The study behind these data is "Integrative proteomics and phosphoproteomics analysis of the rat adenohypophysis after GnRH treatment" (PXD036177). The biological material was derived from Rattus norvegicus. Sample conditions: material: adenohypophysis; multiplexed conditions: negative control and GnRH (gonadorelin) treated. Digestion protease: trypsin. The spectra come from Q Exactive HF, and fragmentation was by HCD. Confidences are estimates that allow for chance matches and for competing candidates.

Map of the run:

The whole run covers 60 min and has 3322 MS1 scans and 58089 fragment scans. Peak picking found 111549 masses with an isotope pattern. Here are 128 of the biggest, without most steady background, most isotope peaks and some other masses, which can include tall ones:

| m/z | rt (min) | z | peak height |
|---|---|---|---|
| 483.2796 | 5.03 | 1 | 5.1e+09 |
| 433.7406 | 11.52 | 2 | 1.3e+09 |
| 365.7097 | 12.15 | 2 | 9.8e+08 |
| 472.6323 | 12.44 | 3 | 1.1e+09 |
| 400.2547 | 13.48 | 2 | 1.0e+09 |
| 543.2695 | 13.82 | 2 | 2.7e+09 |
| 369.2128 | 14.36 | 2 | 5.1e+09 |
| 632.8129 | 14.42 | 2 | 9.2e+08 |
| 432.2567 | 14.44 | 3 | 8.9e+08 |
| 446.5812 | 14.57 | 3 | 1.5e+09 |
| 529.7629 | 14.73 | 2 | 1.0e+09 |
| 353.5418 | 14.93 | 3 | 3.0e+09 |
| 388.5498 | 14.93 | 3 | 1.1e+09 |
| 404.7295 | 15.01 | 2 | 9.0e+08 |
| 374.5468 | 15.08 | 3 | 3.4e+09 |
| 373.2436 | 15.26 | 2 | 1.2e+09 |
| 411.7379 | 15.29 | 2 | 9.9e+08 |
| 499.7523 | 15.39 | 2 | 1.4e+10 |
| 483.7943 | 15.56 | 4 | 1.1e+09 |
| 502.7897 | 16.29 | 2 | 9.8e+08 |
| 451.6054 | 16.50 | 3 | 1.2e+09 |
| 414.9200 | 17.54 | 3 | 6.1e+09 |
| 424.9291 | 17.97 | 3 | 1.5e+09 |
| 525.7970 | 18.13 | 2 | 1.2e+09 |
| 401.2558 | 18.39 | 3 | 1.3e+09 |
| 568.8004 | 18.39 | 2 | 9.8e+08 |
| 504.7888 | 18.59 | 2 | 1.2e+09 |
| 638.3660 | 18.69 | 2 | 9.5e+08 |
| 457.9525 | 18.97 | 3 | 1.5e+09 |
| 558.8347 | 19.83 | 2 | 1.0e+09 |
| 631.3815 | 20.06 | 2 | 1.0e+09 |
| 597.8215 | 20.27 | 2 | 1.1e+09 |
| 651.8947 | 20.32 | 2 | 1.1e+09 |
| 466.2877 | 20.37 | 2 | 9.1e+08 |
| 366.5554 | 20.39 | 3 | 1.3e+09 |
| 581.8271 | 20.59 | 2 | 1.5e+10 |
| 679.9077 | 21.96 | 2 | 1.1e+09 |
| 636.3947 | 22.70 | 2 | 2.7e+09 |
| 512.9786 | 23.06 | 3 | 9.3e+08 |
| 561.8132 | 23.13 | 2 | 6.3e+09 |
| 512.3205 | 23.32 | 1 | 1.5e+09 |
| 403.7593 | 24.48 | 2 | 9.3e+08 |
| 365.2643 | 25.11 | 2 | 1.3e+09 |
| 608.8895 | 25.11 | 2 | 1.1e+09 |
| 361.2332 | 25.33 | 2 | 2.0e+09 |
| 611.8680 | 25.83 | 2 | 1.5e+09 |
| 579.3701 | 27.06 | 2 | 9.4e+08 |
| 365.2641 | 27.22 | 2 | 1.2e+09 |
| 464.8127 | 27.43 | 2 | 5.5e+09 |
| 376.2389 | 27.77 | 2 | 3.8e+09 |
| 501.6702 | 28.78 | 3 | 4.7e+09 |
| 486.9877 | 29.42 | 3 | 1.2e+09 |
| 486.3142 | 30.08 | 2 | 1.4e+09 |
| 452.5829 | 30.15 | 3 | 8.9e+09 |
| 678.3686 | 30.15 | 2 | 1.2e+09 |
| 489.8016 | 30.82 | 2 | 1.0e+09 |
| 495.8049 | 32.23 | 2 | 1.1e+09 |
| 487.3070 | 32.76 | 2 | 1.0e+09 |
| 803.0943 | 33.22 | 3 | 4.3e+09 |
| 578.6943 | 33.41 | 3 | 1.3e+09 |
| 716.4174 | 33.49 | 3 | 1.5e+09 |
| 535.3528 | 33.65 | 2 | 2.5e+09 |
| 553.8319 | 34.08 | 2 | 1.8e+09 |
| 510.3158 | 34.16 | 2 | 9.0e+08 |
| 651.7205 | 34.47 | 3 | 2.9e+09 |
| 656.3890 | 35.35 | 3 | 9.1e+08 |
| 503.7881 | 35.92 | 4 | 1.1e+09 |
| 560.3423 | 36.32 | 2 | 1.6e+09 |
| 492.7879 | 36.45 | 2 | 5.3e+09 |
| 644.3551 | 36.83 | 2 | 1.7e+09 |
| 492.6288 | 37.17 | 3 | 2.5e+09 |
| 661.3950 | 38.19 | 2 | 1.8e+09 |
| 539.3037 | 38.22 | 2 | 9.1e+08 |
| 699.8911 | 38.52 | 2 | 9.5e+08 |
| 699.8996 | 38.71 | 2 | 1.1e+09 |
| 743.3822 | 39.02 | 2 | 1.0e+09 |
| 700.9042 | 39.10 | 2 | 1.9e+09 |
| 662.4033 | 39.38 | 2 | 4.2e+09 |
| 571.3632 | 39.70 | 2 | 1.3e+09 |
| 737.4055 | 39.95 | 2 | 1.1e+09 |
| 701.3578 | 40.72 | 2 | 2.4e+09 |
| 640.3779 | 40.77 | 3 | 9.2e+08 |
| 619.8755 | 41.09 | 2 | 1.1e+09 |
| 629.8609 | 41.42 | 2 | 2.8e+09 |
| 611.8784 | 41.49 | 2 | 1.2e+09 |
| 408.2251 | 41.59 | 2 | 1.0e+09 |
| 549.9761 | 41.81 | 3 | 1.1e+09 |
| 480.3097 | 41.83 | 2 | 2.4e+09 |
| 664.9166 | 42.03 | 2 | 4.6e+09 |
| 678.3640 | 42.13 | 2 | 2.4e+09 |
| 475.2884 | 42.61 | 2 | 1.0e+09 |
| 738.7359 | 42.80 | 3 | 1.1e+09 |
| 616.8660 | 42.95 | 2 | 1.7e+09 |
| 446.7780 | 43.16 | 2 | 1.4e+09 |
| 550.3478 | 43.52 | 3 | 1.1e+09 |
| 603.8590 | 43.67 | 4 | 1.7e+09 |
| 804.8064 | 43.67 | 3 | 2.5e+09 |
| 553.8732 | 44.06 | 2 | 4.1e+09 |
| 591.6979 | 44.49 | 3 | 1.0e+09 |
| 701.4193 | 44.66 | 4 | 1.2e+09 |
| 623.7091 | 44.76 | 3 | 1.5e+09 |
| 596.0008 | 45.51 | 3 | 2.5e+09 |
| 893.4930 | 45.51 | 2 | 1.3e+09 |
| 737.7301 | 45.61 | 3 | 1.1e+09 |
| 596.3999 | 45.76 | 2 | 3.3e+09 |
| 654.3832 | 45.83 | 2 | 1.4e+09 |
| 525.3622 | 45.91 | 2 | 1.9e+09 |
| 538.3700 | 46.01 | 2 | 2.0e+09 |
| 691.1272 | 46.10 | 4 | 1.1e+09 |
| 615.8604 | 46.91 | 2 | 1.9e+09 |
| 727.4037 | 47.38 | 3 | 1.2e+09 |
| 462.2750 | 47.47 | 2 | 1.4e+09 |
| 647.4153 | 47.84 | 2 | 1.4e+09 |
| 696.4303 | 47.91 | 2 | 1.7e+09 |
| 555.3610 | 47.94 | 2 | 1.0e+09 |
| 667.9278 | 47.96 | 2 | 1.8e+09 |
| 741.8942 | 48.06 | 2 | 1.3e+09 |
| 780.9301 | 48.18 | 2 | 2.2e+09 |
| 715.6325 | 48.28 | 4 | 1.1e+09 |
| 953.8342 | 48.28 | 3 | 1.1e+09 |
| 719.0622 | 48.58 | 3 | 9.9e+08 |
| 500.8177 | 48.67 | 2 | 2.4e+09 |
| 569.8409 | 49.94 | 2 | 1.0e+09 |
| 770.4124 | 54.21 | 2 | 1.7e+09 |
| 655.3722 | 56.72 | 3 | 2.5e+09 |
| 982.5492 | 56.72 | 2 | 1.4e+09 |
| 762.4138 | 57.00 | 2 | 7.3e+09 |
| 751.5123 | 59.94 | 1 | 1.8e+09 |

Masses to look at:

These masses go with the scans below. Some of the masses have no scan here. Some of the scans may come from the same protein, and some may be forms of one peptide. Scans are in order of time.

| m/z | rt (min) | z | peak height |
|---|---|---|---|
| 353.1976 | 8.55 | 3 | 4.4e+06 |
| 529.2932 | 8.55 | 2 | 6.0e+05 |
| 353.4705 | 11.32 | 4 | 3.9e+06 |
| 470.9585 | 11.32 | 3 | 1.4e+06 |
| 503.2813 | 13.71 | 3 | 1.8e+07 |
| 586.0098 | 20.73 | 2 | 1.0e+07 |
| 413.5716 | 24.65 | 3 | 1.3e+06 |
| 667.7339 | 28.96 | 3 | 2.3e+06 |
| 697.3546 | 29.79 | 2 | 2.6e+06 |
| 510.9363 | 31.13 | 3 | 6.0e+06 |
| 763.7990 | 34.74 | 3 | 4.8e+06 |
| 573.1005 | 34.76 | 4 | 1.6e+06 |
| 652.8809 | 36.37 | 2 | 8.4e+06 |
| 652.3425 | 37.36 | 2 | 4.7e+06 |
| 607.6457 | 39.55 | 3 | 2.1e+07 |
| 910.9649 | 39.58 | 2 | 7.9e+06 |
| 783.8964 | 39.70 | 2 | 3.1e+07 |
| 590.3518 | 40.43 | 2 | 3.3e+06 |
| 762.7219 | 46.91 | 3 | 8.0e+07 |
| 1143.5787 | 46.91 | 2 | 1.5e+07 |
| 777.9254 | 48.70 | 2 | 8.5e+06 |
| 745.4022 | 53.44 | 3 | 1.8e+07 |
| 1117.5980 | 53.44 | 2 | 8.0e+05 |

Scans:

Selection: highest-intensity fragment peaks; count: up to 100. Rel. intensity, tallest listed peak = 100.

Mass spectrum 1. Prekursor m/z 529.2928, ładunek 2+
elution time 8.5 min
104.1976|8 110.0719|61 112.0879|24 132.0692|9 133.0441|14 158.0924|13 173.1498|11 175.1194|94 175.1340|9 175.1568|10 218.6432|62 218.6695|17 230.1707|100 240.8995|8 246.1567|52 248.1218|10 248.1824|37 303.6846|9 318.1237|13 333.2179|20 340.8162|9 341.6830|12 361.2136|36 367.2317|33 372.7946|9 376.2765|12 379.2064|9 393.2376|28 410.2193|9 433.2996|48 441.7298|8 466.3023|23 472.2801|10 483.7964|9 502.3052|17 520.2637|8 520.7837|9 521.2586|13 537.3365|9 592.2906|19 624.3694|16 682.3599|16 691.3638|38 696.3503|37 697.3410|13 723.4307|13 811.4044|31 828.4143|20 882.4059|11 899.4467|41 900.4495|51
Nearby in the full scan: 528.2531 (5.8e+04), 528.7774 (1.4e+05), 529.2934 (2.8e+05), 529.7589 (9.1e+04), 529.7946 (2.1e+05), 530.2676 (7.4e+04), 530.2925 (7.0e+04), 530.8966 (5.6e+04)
ID: [TMT6plex]-HVASVC[Carbamidomethyl]R (confidence 0.99)
From: EGF domain-specific O-linked N-acetylglucosamine transferase (Eogt, Q5NDL0)
Fragment ions:
175.1194 y1
521.2586 y4
592.2906 y5
691.3638 y6
367.2317 b1
466.3023 b2
537.3365 b3
624.3694 b4
723.4307 b5
158.0924 y1-NH3
318.1237 y2-NH3
303.6846 b4-H2O++
520.7837 prec-NH3++
110.0719 imm(H)
112.0879 imm(R-NH3)
133.0441 imm(C(cam))
230.1707 cleaved tag

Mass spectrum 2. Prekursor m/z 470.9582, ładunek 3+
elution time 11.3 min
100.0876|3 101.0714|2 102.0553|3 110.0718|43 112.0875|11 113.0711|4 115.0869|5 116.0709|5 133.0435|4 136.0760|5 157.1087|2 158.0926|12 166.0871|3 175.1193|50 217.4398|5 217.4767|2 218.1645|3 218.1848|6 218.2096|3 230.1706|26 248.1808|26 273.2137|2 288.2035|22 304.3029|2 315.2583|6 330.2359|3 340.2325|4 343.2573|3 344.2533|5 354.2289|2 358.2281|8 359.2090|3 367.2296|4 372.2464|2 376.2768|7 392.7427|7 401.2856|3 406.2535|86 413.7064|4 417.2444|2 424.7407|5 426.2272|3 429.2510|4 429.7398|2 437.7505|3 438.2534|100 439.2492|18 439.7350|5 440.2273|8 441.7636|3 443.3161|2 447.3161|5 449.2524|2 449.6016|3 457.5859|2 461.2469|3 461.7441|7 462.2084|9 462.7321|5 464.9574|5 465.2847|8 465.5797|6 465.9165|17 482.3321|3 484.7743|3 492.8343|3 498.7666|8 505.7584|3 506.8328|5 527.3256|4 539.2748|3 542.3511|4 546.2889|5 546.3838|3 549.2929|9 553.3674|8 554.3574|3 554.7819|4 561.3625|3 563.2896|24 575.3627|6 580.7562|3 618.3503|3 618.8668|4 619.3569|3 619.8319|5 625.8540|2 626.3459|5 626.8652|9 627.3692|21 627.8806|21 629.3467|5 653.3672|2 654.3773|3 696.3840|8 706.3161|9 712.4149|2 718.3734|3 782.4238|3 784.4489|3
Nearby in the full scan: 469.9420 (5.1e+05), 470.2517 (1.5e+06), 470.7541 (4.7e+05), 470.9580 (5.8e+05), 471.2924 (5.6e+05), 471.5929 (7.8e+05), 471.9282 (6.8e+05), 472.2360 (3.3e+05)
ID: [TMT6plex]-QK[TMT6plex]PSIHSR (confidence 0.90)
From: YTH domain-containing protein 1 (Ythdc1, Q9QY02)
Fragment ions:
175.1193 y1
696.3840 y6
527.3256 y7++
358.2281 b1
506.8328 b5++
575.3627 b6++
618.8668 b7++
157.1087 y1-H2O
158.0926 y1-NH3
330.2359 a1
464.9574 prec-H2O+++
465.2847 prec-NH3+++
101.0714 imm(Q)
110.0718 imm(H)
112.0875 imm(R-NH3)
230.1706 cleaved tag

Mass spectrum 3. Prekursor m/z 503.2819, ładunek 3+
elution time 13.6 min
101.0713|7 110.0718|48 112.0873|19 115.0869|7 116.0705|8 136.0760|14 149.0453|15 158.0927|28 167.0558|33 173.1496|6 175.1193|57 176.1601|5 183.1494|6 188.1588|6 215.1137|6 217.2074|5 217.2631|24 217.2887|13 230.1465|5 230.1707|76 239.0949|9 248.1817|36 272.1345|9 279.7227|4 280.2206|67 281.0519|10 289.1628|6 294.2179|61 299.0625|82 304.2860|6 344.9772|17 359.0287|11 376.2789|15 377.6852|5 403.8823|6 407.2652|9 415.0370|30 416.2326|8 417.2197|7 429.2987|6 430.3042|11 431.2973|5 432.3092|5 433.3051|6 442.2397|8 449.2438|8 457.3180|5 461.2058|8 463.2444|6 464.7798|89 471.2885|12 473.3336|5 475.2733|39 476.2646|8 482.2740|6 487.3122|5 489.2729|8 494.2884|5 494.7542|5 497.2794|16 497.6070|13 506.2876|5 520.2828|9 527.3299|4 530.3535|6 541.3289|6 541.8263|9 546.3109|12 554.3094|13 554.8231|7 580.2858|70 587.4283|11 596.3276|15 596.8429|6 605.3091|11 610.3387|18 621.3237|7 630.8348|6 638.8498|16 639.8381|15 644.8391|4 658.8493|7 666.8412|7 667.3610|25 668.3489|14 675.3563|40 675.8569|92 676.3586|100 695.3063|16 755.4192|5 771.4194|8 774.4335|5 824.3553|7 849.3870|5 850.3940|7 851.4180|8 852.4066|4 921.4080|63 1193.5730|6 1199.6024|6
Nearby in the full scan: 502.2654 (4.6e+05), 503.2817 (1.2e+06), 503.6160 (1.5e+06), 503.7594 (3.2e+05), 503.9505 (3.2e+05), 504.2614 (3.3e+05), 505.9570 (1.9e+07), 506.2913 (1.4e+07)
ID: [TMT6plex]-K[TMT6plex]PEDYQGGR (confidence 0.99)
From: Protein disulfide-isomerase A6 (Pdia6, Q63081)
Fragment ions:
175.1193 y1
289.1628 y3
417.2197 y4
580.2858 y5
695.3063 y6
824.3553 y7
921.4080 y8
461.2058 y8++
587.4283 b1
294.2179 b1++
407.2652 b3++
464.7798 b4++
546.3109 b5++
610.3387 b6++
638.8498 b7++
667.3610 b8++
158.0927 y1-NH3
215.1137 y2-NH3
272.1345 y3-NH3
658.8493 b8-NH3++
497.2794 prec-H2O+++
497.6070 prec-NH3+++
101.0713 imm(Q)
112.0873 imm(R-NH3)
136.0760 imm(Y)
230.1707 cleaved tag

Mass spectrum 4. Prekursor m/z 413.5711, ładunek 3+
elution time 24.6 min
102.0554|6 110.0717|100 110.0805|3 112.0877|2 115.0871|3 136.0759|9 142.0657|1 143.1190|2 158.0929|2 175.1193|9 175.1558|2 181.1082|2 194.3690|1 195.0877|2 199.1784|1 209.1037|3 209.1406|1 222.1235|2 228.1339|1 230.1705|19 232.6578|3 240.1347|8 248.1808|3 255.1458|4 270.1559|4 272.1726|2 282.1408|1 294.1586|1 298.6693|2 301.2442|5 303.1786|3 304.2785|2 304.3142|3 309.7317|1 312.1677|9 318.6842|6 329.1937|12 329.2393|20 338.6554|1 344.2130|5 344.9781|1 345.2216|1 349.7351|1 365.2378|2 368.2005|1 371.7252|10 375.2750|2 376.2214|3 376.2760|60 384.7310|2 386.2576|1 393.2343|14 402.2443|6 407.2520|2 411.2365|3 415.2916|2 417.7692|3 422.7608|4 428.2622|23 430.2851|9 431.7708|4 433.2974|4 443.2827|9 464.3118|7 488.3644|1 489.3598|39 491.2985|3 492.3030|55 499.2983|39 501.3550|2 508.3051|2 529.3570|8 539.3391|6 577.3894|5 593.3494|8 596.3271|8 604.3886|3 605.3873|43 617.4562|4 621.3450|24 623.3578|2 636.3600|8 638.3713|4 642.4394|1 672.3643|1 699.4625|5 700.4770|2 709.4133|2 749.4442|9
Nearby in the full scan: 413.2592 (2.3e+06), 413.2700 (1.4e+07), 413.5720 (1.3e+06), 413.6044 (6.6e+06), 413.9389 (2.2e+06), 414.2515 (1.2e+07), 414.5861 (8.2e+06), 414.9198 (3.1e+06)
ID: [TMT6plex]-YHLGLHNR (confidence 0.70); alternatively other (confidence 0.30)
From: Transcriptional repressor GATA binding 1 (Trps1, A0ABK0M5P6), if the peptide is right
Fragment ions:
175.1193 y1
270.1559 y4++
596.3271 y5
298.6693 y5++
709.4133 y6
393.2343 b1
407.2520 b5++
158.0929 y1-NH3
365.2378 a1
110.0717 imm(H)
112.0877 imm(R-NH3)
136.0759 imm(Y)
230.1705 cleaved tag
Apparently also in the isolation window: [TMT6plex]-YVIHAVGPR, charge 3, m/z 414.25; its peaks: y2 272.1726, y3 329.1937, y4 428.2622, b2 492.3030, y5 499.2983, b3 605.3873, y6 636.3600, y7 749.4442

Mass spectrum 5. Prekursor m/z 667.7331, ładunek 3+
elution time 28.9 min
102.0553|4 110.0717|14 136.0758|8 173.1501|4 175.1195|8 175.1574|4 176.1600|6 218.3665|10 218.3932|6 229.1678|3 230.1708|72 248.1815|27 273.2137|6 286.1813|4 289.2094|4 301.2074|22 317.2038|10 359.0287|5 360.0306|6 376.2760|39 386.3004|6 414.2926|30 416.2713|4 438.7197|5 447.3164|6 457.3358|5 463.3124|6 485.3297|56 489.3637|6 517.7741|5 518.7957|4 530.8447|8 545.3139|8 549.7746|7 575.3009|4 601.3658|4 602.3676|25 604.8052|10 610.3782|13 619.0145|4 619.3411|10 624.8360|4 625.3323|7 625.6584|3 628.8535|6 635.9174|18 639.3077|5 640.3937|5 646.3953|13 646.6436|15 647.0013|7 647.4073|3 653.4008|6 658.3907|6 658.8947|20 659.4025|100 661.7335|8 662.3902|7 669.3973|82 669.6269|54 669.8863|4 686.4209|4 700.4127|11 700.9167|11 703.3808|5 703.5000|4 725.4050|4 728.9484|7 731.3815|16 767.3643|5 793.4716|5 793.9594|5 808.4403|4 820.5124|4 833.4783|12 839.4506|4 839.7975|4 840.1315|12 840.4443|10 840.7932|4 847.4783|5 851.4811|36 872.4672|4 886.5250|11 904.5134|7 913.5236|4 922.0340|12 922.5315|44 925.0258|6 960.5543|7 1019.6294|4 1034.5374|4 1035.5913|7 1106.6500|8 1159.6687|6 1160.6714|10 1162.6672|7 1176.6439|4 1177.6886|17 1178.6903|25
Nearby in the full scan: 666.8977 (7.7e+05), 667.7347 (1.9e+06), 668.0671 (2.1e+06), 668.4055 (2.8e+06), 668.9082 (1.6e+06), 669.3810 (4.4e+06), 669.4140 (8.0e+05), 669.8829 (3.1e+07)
ID: [TMT6plex]-SVEGEPLTK[TMT6plex]PEK[TMT6plex] (confidence 0.90)
From: Transcriptional repressor GATA binding 1 (Trps1, A0ABK0M5P6)
Fragment ions:
376.2760 y1
602.3676 y3
530.8447 y5++
635.9174 y7++
728.9484 y9++
793.4716 y10++
317.2038 b1
416.2713 b2
545.3139 b3
731.3815 b5
700.4127 b9++
289.2094 a1
703.3808 a5
661.7335 prec-H2O+++
102.0553 imm(E)
230.1708 cleaved tag
700.9167 b9++ isotope
Apparently also in the isolation window: [TMT6plex]-SSQTTLLK[TMT6plex], charge 2, m/z 668.42; its peaks: y2 489.3637, y4 703.5000, b6 847.4783, b7 960.5543, y7 1019.6294

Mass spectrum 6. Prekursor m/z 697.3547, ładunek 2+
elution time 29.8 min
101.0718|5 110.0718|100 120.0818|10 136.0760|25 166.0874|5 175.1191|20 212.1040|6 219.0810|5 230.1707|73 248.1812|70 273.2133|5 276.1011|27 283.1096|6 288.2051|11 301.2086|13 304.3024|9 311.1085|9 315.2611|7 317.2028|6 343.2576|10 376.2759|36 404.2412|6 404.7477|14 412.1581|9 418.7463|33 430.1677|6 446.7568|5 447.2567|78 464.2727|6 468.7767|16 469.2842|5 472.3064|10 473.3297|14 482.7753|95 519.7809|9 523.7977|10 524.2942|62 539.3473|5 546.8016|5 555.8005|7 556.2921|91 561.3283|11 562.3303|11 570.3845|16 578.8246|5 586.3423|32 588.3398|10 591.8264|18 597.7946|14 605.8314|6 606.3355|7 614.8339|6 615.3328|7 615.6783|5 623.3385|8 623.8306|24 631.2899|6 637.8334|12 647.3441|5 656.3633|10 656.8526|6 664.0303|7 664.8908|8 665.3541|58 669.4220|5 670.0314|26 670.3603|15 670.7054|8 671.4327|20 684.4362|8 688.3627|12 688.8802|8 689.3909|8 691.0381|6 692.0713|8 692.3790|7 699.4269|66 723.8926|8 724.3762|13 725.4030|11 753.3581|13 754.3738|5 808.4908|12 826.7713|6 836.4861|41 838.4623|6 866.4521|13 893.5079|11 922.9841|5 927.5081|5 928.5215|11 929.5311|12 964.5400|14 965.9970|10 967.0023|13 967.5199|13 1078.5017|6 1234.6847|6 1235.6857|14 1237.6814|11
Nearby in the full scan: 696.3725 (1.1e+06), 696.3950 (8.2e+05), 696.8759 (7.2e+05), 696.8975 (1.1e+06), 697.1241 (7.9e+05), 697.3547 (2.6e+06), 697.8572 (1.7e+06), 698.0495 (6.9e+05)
ID: [TMT6plex]-LENLHGAM[Oxidation]YT (confidence 0.99)
From: E3 ubiquitin-protein ligase RNF181 (Rnf181, Q6AXU4)
Fragment ions:
430.1677 y3
343.2576 b1
586.3423 b3
699.4269 b4
836.4861 b5
418.7463 b5++
893.5079 b6
447.2567 b6++
964.5400 b7
482.7753 b7++
556.2921 b8++
637.8334 b9++
412.1581 y3-H2O
631.2899 y6-CH4SO
315.2611 a1
671.4327 a4
808.4908 a5
665.3541 prec-CH4SO++
276.1011 internal GAM[Oxidation]
110.0718 imm(H)
136.0760 imm(Y)
230.1707 cleaved tag

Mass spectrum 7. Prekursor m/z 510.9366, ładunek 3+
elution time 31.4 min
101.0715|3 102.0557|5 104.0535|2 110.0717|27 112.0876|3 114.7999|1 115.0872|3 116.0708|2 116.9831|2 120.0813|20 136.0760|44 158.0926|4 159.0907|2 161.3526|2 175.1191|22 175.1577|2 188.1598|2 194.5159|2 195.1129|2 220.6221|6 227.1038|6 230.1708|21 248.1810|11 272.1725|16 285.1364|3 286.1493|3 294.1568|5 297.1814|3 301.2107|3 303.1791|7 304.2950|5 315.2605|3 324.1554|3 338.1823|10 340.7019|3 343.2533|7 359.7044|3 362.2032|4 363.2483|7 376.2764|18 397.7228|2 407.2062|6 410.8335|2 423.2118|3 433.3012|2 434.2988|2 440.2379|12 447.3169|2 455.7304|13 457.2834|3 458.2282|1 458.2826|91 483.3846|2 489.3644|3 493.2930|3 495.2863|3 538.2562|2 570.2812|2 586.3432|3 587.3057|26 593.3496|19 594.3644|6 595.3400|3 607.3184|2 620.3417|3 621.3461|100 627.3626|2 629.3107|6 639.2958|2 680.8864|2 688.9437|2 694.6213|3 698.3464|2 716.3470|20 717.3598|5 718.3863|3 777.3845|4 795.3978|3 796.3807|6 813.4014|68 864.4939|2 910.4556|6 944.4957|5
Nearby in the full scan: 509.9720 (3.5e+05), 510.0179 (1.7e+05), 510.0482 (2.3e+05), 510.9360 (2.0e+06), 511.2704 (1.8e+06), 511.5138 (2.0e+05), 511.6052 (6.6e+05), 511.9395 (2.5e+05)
ID: [TMT6plex]-IDYPPEFHQR (confidence 0.99)
From: YTH domain-containing protein 1 (Ythdc1, Q9QY02)
Fragment ions:
175.1191 y1
303.1791 y2
440.2379 y3
220.6221 y3++
587.3057 y4
294.1568 y4++
716.3470 y5
813.4014 y6
407.2062 y6++
910.4556 y7
455.7304 y7++
343.2533 b1
458.2826 b2
621.3461 b3
944.4957 b6
158.0926 y1-NH3
286.1493 y2-NH3
423.2118 y3-NH3
570.2812 y4-NH3
795.3978 y6-H2O
796.3807 y6-NH3
315.2605 a1
593.3496 a3
195.1129 internal PP
227.1038 internal PE
285.1364 internal FH
324.1554 internal PPE
101.0715 imm(Q)
102.0557 imm(E)
110.0717 imm(H)
112.0876 imm(R-NH3)
120.0813 imm(F)
136.0760 imm(Y)
230.1708 cleaved tag

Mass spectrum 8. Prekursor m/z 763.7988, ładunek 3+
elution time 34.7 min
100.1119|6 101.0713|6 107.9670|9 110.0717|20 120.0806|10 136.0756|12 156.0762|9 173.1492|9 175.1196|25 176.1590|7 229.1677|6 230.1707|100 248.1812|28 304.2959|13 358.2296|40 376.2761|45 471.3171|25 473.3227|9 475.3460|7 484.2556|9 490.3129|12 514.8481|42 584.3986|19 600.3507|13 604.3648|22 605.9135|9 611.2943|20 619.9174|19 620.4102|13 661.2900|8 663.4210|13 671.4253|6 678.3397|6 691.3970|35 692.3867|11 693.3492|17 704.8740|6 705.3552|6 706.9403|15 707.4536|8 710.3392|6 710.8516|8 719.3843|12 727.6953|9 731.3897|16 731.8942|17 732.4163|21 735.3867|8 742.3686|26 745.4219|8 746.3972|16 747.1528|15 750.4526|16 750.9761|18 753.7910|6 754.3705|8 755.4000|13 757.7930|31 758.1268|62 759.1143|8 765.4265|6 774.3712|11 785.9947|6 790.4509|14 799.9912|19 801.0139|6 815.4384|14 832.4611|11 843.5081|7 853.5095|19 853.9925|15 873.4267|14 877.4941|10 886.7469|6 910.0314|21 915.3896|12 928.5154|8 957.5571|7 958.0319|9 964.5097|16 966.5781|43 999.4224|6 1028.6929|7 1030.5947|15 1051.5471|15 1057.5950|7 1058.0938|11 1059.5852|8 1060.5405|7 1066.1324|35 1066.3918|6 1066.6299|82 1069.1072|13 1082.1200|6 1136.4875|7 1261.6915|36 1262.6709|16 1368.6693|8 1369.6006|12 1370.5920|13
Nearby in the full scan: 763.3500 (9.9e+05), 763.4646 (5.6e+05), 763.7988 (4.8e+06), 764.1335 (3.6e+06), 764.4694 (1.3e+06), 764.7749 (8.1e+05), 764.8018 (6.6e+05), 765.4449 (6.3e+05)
ID: [TMT6plex]-QLISK[TMT6plex]PLSSSVSNNK[TMT6plex] (confidence 0.99)
From: YTH domain-containing protein 1 (Ythdc1, Q9QY02)
Fragment ions:
376.2761 y1
490.3129 y2
604.3648 y3
691.3970 y4
790.4509 y5
877.4941 y6
964.5097 y7
1051.5471 y8
1261.6915 y10
853.5095 y12++
910.0314 y13++
966.5781 y14++
358.2296 b1
471.3171 b2
584.3986 b3
671.4253 b4
1028.6929 b5
514.8481 b5++
619.9174 b7++
663.4210 b8++
706.9403 b9++
750.4526 b10++
799.9912 b11++
843.5081 b12++
957.5571 b14++
757.7930 prec-H2O+++
758.1268 prec-NH3+++
101.0713 imm(Q)
230.1707 cleaved tag

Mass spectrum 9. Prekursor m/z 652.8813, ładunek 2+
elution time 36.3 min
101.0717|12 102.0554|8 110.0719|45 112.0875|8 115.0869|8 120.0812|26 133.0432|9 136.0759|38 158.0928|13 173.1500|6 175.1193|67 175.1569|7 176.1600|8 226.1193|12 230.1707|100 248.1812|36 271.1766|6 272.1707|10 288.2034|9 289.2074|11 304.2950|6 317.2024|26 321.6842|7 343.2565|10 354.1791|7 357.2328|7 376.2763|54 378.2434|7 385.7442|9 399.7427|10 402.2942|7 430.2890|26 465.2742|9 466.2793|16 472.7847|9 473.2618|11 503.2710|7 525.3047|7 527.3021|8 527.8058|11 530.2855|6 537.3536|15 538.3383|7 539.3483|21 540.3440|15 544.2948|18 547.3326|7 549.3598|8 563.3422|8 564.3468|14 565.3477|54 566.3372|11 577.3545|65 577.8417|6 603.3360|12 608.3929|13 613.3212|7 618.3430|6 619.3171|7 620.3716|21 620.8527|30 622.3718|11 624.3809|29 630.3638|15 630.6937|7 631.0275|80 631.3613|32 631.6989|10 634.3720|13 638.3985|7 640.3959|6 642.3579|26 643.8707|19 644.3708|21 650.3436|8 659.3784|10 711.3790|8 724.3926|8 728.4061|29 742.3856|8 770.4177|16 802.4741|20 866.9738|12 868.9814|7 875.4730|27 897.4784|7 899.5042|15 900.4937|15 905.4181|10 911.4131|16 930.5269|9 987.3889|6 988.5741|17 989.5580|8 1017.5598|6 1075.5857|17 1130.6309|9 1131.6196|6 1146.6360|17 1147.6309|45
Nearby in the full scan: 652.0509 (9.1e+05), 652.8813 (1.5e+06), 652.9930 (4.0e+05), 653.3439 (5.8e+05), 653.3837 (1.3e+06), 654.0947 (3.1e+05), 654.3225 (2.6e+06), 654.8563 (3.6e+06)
ID: [TMT6plex]-SIFPQQSLR (confidence 0.99)
From: FRY like transcription coactivator (Fryl, D3ZQY4)
Fragment ions:
175.1193 y1
288.2034 y2
631.3613 y5
728.4061 y6
875.4730 y7
988.5741 y8
317.2024 b1
430.2890 b2
577.3545 b3
802.4741 b5
930.5269 b6
1017.5598 b7
1130.6309 b8
158.0928 y1-NH3
271.1766 y2-NH3
711.3790 y6-NH3
289.2074 a1
402.2942 a2
549.3598 a3
989.5580 a7
643.8707 prec-H2O++
644.3708 prec-NH3++
354.1791 internal PQQ
101.0717 imm(Q)
112.0875 imm(R-NH3)
120.0812 imm(F)
230.1707 cleaved tag

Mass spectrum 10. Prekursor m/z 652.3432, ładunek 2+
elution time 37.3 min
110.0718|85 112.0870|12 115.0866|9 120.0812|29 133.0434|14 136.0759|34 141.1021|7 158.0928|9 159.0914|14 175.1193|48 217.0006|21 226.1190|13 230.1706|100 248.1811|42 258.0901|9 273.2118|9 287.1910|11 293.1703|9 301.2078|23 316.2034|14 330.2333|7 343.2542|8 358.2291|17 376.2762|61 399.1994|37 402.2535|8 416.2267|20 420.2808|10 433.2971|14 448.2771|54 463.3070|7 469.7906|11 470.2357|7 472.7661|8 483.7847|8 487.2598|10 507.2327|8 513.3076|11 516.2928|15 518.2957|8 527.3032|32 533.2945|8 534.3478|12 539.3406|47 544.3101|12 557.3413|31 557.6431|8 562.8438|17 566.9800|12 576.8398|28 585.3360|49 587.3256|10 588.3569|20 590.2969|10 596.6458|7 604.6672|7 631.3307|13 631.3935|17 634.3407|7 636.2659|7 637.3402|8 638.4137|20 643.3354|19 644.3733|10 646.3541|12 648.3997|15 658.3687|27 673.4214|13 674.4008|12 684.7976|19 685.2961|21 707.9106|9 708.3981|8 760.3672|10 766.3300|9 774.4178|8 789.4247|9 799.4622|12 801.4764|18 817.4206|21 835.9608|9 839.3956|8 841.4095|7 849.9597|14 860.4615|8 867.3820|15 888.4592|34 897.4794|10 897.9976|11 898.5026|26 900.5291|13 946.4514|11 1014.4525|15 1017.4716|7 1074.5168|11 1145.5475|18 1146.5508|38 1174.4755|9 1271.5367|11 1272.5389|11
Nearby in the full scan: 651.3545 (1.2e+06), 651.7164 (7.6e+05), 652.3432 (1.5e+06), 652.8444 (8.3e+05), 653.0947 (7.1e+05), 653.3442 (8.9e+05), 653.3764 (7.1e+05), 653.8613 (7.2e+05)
ID: [TMT6plex]-GAWSWAPGSR (confidence 0.99)
From: E3 ubiquitin-protein ligase RNF181 (Rnf181, Q6AXU4)
Fragment ions:
175.1193 y1
416.2267 y4
487.2598 y5
760.3672 y7
946.4514 y8
1017.4716 y9
287.1910 b1
358.2291 b2
544.3101 b3
631.3307 b4
817.4206 b5
888.4592 b6
158.0928 y1-NH3
399.1994 y4-NH3
470.2357 y5-NH3
330.2333 a2
789.4247 a5
860.4615 a6
643.3354 prec-H2O++
112.0870 imm(R-NH3)
159.0914 imm(W)
230.1706 cleaved tag

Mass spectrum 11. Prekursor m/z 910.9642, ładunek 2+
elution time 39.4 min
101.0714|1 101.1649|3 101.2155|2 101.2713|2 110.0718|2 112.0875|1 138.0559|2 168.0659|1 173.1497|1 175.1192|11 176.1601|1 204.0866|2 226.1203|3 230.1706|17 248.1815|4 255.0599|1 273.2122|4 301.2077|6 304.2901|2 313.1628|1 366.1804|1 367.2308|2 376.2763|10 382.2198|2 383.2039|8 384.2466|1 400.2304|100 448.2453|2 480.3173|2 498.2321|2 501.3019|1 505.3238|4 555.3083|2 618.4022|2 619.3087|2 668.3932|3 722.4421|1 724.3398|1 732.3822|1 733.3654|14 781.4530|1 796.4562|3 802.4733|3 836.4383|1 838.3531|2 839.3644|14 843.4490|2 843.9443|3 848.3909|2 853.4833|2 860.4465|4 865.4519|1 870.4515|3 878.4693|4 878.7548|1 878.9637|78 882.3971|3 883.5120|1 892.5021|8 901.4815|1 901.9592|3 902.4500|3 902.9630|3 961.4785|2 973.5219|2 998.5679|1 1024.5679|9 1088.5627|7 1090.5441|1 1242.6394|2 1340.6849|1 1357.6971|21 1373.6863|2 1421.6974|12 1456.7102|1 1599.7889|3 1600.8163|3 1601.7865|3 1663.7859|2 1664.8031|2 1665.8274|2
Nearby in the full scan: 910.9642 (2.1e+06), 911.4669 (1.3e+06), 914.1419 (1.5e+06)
ID: [TMT6plex]-AM[Oxidation]GNLQIDFADPQR (confidence 0.99)
From: Guanine nucleotide-binding protein G(i) subunit alpha-2 (Gnai2, P04897)
Fragment ions:
175.1192 y1
400.2304 y3
733.3654 y6
848.3909 y7
961.4785 y8
1373.6863 y12
301.2077 b1
448.2453 b2
619.3087 b4
860.4465 b6
1088.5627 b8
1421.6974 b11
382.2198 y3-H2O
383.2039 y3-NH3
498.2321 y4-NH3
384.2466 b2-CH4SO
555.3083 b4-CH4SO
668.3932 b5-CH4SO
796.4562 b6-CH4SO
1024.5679 b8-CH4SO
1357.6971 b11-CH4SO
273.2122 a1
878.9637 prec-CH4SO++
901.9592 prec-H2O++
902.4500 prec-NH3++
226.1203 internal PQ
101.0714 imm(Q)
112.0875 imm(R-NH3)
230.1706 cleaved tag

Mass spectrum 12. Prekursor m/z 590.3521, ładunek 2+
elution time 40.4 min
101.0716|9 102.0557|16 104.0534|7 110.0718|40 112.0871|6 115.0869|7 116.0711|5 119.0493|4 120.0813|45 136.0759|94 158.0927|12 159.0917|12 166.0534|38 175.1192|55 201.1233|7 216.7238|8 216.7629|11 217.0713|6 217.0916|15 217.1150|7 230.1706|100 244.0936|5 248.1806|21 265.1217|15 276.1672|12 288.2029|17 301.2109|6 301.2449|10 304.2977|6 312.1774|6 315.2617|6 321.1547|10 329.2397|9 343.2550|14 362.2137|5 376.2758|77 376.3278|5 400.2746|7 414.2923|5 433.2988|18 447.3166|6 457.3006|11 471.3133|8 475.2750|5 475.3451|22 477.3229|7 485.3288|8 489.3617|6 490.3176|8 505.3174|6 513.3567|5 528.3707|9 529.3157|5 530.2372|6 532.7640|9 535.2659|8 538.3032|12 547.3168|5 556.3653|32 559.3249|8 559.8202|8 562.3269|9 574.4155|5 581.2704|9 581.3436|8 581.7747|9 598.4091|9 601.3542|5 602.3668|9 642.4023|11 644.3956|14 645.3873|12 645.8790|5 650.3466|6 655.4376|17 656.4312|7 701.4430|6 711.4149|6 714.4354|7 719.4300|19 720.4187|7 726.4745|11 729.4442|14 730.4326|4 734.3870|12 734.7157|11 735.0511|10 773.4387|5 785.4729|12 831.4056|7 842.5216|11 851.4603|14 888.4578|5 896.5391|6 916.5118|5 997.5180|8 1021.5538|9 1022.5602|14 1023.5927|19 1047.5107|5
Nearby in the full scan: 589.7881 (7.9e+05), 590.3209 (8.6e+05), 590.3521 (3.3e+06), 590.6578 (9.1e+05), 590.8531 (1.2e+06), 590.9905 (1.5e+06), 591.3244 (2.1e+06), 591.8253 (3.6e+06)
ID: [TMT6plex]-VALESLYR (confidence 0.99)
From: FRY like transcription coactivator (Fryl, D3ZQY4)
Fragment ions:
175.1192 y1
538.3032 y4
851.4603 y7
329.2397 b1
400.2746 b2
513.3567 b3
642.4023 b4
729.4442 b5
842.5216 b6
158.0927 y1-NH3
321.1547 y2-NH3
711.4149 b5-H2O
301.2449 a1
701.4430 a5
581.3436 prec-H2O++
102.0557 imm(E)
112.0871 imm(R-NH3)
136.0759 imm(Y)
230.1706 cleaved tag

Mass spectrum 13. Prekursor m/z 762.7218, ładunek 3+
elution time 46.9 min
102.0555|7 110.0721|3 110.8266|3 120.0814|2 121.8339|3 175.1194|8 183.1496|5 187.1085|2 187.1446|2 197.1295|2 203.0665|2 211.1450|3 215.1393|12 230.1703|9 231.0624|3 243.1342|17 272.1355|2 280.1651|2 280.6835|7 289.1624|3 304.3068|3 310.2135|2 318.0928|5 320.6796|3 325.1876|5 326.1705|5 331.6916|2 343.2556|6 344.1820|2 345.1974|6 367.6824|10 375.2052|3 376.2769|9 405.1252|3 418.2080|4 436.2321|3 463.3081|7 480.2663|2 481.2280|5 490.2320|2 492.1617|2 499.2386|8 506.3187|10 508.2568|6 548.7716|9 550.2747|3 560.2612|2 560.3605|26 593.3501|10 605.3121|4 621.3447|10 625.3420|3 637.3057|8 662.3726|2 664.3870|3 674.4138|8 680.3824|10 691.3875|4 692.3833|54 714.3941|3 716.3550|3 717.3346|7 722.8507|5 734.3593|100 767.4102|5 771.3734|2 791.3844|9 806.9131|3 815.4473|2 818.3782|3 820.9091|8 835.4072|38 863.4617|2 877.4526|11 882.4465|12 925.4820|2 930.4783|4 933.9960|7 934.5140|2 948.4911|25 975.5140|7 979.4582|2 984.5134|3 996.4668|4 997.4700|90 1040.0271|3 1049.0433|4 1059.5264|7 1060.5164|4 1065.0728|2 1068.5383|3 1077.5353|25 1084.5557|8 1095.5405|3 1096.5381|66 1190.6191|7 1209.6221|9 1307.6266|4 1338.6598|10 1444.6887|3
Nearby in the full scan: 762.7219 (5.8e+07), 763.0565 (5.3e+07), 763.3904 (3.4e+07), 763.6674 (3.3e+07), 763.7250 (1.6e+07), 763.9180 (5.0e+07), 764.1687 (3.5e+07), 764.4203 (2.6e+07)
ID: [TMT6plex]-LYSSSDDVIELTPSNFNR (confidence 0.99)
From: Protein disulfide-isomerase A6 (Pdia6, Q63081)
Fragment ions:
175.1194 y1
289.1624 y2
436.2321 y3
550.2747 y4
637.3057 y5
734.3593 y6
367.6824 y6++
835.4072 y7
418.2080 y7++
948.4911 y8
1077.5353 y9
1190.6191 y10
343.2556 b1
506.3187 b2
593.3501 b3
680.3824 b4
767.4102 b5
882.4465 b6
997.4700 b7
1096.5381 b8
1209.6221 b9
1338.6598 b10
272.1355 y2-NH3
716.3550 y6-H2O
717.3346 y6-NH3
818.3782 y7-NH3
930.4783 y8-H2O
1059.5264 y9-H2O
1060.5164 y9-NH3
662.3726 b4-H2O
979.4582 b7-H2O
1068.5383 a8
187.1446 internal LT-CO
197.1295 internal LT-H2O
203.0665 internal SD
215.1393 internal LT
231.0624 internal DD
243.1342 internal IE
318.0928 internal SDD
326.1705 internal ELT-H2O
344.1820 internal ELT
405.1252 internal SSDD
102.0555 imm(E)
120.0814 imm(F)
230.1703 cleaved tag

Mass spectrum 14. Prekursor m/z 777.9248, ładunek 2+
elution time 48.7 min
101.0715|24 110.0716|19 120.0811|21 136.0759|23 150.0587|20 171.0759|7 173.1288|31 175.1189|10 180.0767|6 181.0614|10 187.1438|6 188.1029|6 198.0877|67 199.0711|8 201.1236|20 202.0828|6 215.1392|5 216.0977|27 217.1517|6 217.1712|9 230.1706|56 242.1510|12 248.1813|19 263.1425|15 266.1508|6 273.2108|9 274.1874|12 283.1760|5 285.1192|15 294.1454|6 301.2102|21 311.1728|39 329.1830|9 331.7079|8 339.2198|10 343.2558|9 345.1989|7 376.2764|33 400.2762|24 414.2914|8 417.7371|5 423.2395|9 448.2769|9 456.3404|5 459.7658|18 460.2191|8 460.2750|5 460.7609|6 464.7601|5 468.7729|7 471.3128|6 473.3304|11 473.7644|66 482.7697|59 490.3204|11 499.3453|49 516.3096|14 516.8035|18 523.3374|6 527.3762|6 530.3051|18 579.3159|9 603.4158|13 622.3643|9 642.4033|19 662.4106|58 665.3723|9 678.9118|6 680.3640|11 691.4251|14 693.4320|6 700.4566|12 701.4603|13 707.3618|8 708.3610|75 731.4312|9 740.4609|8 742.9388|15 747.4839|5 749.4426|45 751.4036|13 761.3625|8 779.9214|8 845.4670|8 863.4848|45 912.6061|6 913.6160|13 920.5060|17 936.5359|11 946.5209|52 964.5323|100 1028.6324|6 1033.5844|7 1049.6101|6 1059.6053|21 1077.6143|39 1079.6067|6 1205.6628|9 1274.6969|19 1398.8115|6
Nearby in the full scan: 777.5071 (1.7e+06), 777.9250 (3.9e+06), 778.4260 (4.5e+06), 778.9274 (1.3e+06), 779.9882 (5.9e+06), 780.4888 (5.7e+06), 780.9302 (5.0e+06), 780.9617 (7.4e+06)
ID: [TMT6plex]-AVVYSNTIQSIM (confidence 0.99)
From: Guanine nucleotide-binding protein G(i) subunit alpha-2 (Gnai2, P04897)
Fragment ions:
150.0587 y1
263.1425 y2
301.2102 b1
400.2762 b2
499.3453 b3
662.4106 b4
749.4426 b5
863.4848 b6
964.5323 b7
1077.6143 b8
1205.6628 b9
460.2191 y4-H2O
731.4312 b5-H2O
845.4670 b6-H2O
946.5209 b7-H2O
1059.6053 b8-H2O
1274.6969 b10-H2O
273.2108 a1
936.5359 a7
311.1728 internal NTI-H2O
329.1830 internal NTI
101.0715 imm(Q)
136.0759 imm(Y)
230.1706 cleaved tag

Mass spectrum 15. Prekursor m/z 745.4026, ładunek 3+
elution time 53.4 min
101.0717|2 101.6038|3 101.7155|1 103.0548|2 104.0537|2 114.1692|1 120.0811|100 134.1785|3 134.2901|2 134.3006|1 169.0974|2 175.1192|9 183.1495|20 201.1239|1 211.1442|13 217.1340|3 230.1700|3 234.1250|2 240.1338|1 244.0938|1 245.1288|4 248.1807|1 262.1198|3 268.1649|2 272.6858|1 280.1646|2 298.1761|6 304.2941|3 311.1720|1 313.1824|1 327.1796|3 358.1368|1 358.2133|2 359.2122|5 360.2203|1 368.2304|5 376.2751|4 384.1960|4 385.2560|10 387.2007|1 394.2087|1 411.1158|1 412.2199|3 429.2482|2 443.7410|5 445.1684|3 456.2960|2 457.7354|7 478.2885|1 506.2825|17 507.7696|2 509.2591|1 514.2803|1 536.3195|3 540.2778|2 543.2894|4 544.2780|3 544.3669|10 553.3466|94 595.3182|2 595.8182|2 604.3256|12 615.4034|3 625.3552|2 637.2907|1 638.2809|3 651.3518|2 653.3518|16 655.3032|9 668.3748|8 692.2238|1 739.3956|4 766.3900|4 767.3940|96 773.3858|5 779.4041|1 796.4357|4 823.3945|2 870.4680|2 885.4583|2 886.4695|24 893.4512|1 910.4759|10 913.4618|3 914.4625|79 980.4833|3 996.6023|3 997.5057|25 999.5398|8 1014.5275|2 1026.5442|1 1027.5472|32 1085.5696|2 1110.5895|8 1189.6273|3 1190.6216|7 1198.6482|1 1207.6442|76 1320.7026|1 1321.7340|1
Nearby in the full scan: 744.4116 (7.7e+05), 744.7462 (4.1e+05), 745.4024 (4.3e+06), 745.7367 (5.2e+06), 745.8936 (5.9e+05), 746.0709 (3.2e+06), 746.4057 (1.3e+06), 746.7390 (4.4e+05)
ID: [TMT6plex]-EFFNFLPLSNQDPAPIR (confidence 0.99)
From: Propionyl-CoA carboxylase beta chain, mitochondrial (Pccb, A6I2G1)
Fragment ions:
175.1192 y1
385.2560 y3
456.2960 y4
553.3466 y5
668.3748 y6
796.4357 y7
910.4759 y8
997.5057 y9
1110.5895 y10
1207.6442 y11
604.3256 y11++
359.2122 b1
506.2825 b2
653.3518 b3
767.3940 b4
914.4625 b5
1027.5472 b6
368.2304 y3-NH3
536.3195 y5-NH3
651.3518 y6-NH3
779.4041 y7-NH3
893.4512 y8-NH3
980.4833 y9-NH3
1189.6273 y11-H2O
1190.6216 y11-NH3
595.3182 y11-H2O++
595.8182 y11-NH3++
478.2885 a2
625.3552 a3
886.4695 a5
739.3956 prec-H2O+++
169.0974 internal PA
183.1495 internal LP-CO
201.1239 internal LS
211.1442 internal LP
234.1250 internal FN-CO
244.0938 internal QD
262.1198 internal FN
280.1646 internal PLS-H2O
298.1761 internal PLS
358.1368 internal NQD
358.2133 internal FLP
412.2199 internal PLSN
445.1684 internal SNQD
540.2778 internal PLSNQ
655.3032 internal PLSNQD
101.0717 imm(Q)
120.0811 imm(F)
230.1700 cleaved tag

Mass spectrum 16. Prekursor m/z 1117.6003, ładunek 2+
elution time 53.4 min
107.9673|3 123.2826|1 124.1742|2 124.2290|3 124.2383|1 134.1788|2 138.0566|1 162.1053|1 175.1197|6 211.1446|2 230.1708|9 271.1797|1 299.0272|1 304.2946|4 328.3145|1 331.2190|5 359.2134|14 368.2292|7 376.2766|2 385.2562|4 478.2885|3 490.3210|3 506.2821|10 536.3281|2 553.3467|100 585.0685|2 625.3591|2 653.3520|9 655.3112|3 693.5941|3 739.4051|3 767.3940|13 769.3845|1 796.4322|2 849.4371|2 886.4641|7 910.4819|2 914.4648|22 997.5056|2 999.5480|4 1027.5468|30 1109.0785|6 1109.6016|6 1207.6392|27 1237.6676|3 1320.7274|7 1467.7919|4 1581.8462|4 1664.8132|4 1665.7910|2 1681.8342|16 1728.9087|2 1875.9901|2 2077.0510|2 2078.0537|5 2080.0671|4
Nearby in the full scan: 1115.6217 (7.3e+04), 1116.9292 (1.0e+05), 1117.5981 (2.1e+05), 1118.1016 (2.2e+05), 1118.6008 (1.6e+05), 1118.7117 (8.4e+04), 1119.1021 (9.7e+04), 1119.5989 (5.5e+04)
Same neutral mass as scan 15, at another charge and at about the same time. Shared peaks include scan 15's b6, y1, y3, y5, y7, y8, y9 and y11.
ID: [TMT6plex]-EFFNFLPLSNQDPAPIR (confidence 0.99)
From: Propionyl-CoA carboxylase beta chain, mitochondrial (Pccb, A6I2G1)
Fragment ions:
175.1197 y1
385.2562 y3
553.3467 y5
796.4322 y7
910.4819 y8
997.5056 y9
1207.6392 y11
1320.7274 y12
1467.7919 y13
1581.8462 y14
1728.9087 y15
1875.9901 y16
359.2134 b1
506.2821 b2
653.3520 b3
767.3940 b4
914.4648 b5
1027.5468 b6
1237.6676 b8
1681.8342 b12
271.1797 y2-NH3
368.2292 y3-NH3
536.3281 y5-NH3
1664.8132 b12-NH3
331.2190 a1
478.2885 a2
625.3591 a3
886.4641 a5
999.5480 a6
1109.0785 prec-NH3++
211.1446 internal LP
230.1708 cleaved tag

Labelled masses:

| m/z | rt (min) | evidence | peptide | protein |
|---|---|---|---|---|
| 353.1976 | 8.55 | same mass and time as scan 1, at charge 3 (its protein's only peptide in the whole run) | [TMT6plex]-HVASVC[Carbamidomethyl]R | Eogt (rests on one peptide) |
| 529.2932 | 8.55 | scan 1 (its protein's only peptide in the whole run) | [TMT6plex]-HVASVC[Carbamidomethyl]R | Eogt (rests on one peptide) |
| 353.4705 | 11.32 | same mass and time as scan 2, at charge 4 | [TMT6plex]-QK[TMT6plex]PSIHSR | Ythdc1 |
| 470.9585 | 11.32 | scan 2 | [TMT6plex]-QK[TMT6plex]PSIHSR | Ythdc1 |
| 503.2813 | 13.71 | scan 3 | [TMT6plex]-K[TMT6plex]PEDYQGGR | Pdia6 |
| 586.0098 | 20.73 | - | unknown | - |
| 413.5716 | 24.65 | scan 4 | [TMT6plex]-YHLGLHNR (uncertain) | Trps1, if the peptide is right |
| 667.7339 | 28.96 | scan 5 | [TMT6plex]-SVEGEPLTK[TMT6plex]PEK[TMT6plex] | Trps1 |
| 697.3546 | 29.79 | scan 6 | [TMT6plex]-LENLHGAM[Oxidation]YT | Rnf181 |
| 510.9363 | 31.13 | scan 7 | [TMT6plex]-IDYPPEFHQR | Ythdc1 |
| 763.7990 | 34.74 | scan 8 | [TMT6plex]-QLISK[TMT6plex]PLSSSVSNNK[TMT6plex] | Ythdc1 |
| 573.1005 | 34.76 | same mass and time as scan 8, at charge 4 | [TMT6plex]-QLISK[TMT6plex]PLSSSVSNNK[TMT6plex] | Ythdc1 |
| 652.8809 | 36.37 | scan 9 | [TMT6plex]-SIFPQQSLR | Fryl |
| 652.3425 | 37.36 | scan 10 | [TMT6plex]-GAWSWAPGSR | Rnf181 |
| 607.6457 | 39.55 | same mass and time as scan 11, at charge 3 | [TMT6plex]-AM[Oxidation]GNLQIDFADPQR | Gnai2 |
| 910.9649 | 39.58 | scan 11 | [TMT6plex]-AM[Oxidation]GNLQIDFADPQR | Gnai2 |
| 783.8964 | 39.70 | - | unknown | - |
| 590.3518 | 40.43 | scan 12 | [TMT6plex]-VALESLYR | Fryl |
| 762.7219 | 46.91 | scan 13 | [TMT6plex]-LYSSSDDVIELTPSNFNR | Pdia6 |
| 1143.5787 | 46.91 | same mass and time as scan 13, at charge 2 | [TMT6plex]-LYSSSDDVIELTPSNFNR | Pdia6 |
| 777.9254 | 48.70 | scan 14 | [TMT6plex]-AVVYSNTIQSIM | Gnai2 |
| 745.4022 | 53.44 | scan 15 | [TMT6plex]-EFFNFLPLSNQDPAPIR | Pccb |
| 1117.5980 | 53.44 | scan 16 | [TMT6plex]-EFFNFLPLSNQDPAPIR | Pccb |

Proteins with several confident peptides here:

- Scans 2, 7 and 8: 3 peptides of YTH domain-containing protein 1 (Ythdc1, Q9QY02). These scans cover residues 60-82 and 554-563 of its 738 residues.
- Scans 3 and 13: 2 peptides of Protein disulfide-isomerase A6 (Pdia6, Q63081). These scans cover residues 20-37 and 110-118 of its 440 residues.
- Scans 6 and 10: 2 peptides of E3 ubiquitin-protein ligase RNF181 (Rnf181, Q6AXU4). These scans cover residues 33-42 and 156-165 of its 165 residues.
- Scans 9 and 12: 2 peptides of FRY like transcription coactivator (Fryl, D3ZQY4). These scans cover residues 467-474 and 1175-1183 of its 3118 residues.
- Scans 11 and 14: 2 peptides of Guanine nucleotide-binding protein G(i) subunit alpha-2 (Gnai2, P04897). These scans cover residues 71-82 and 87-100 of its 355 residues.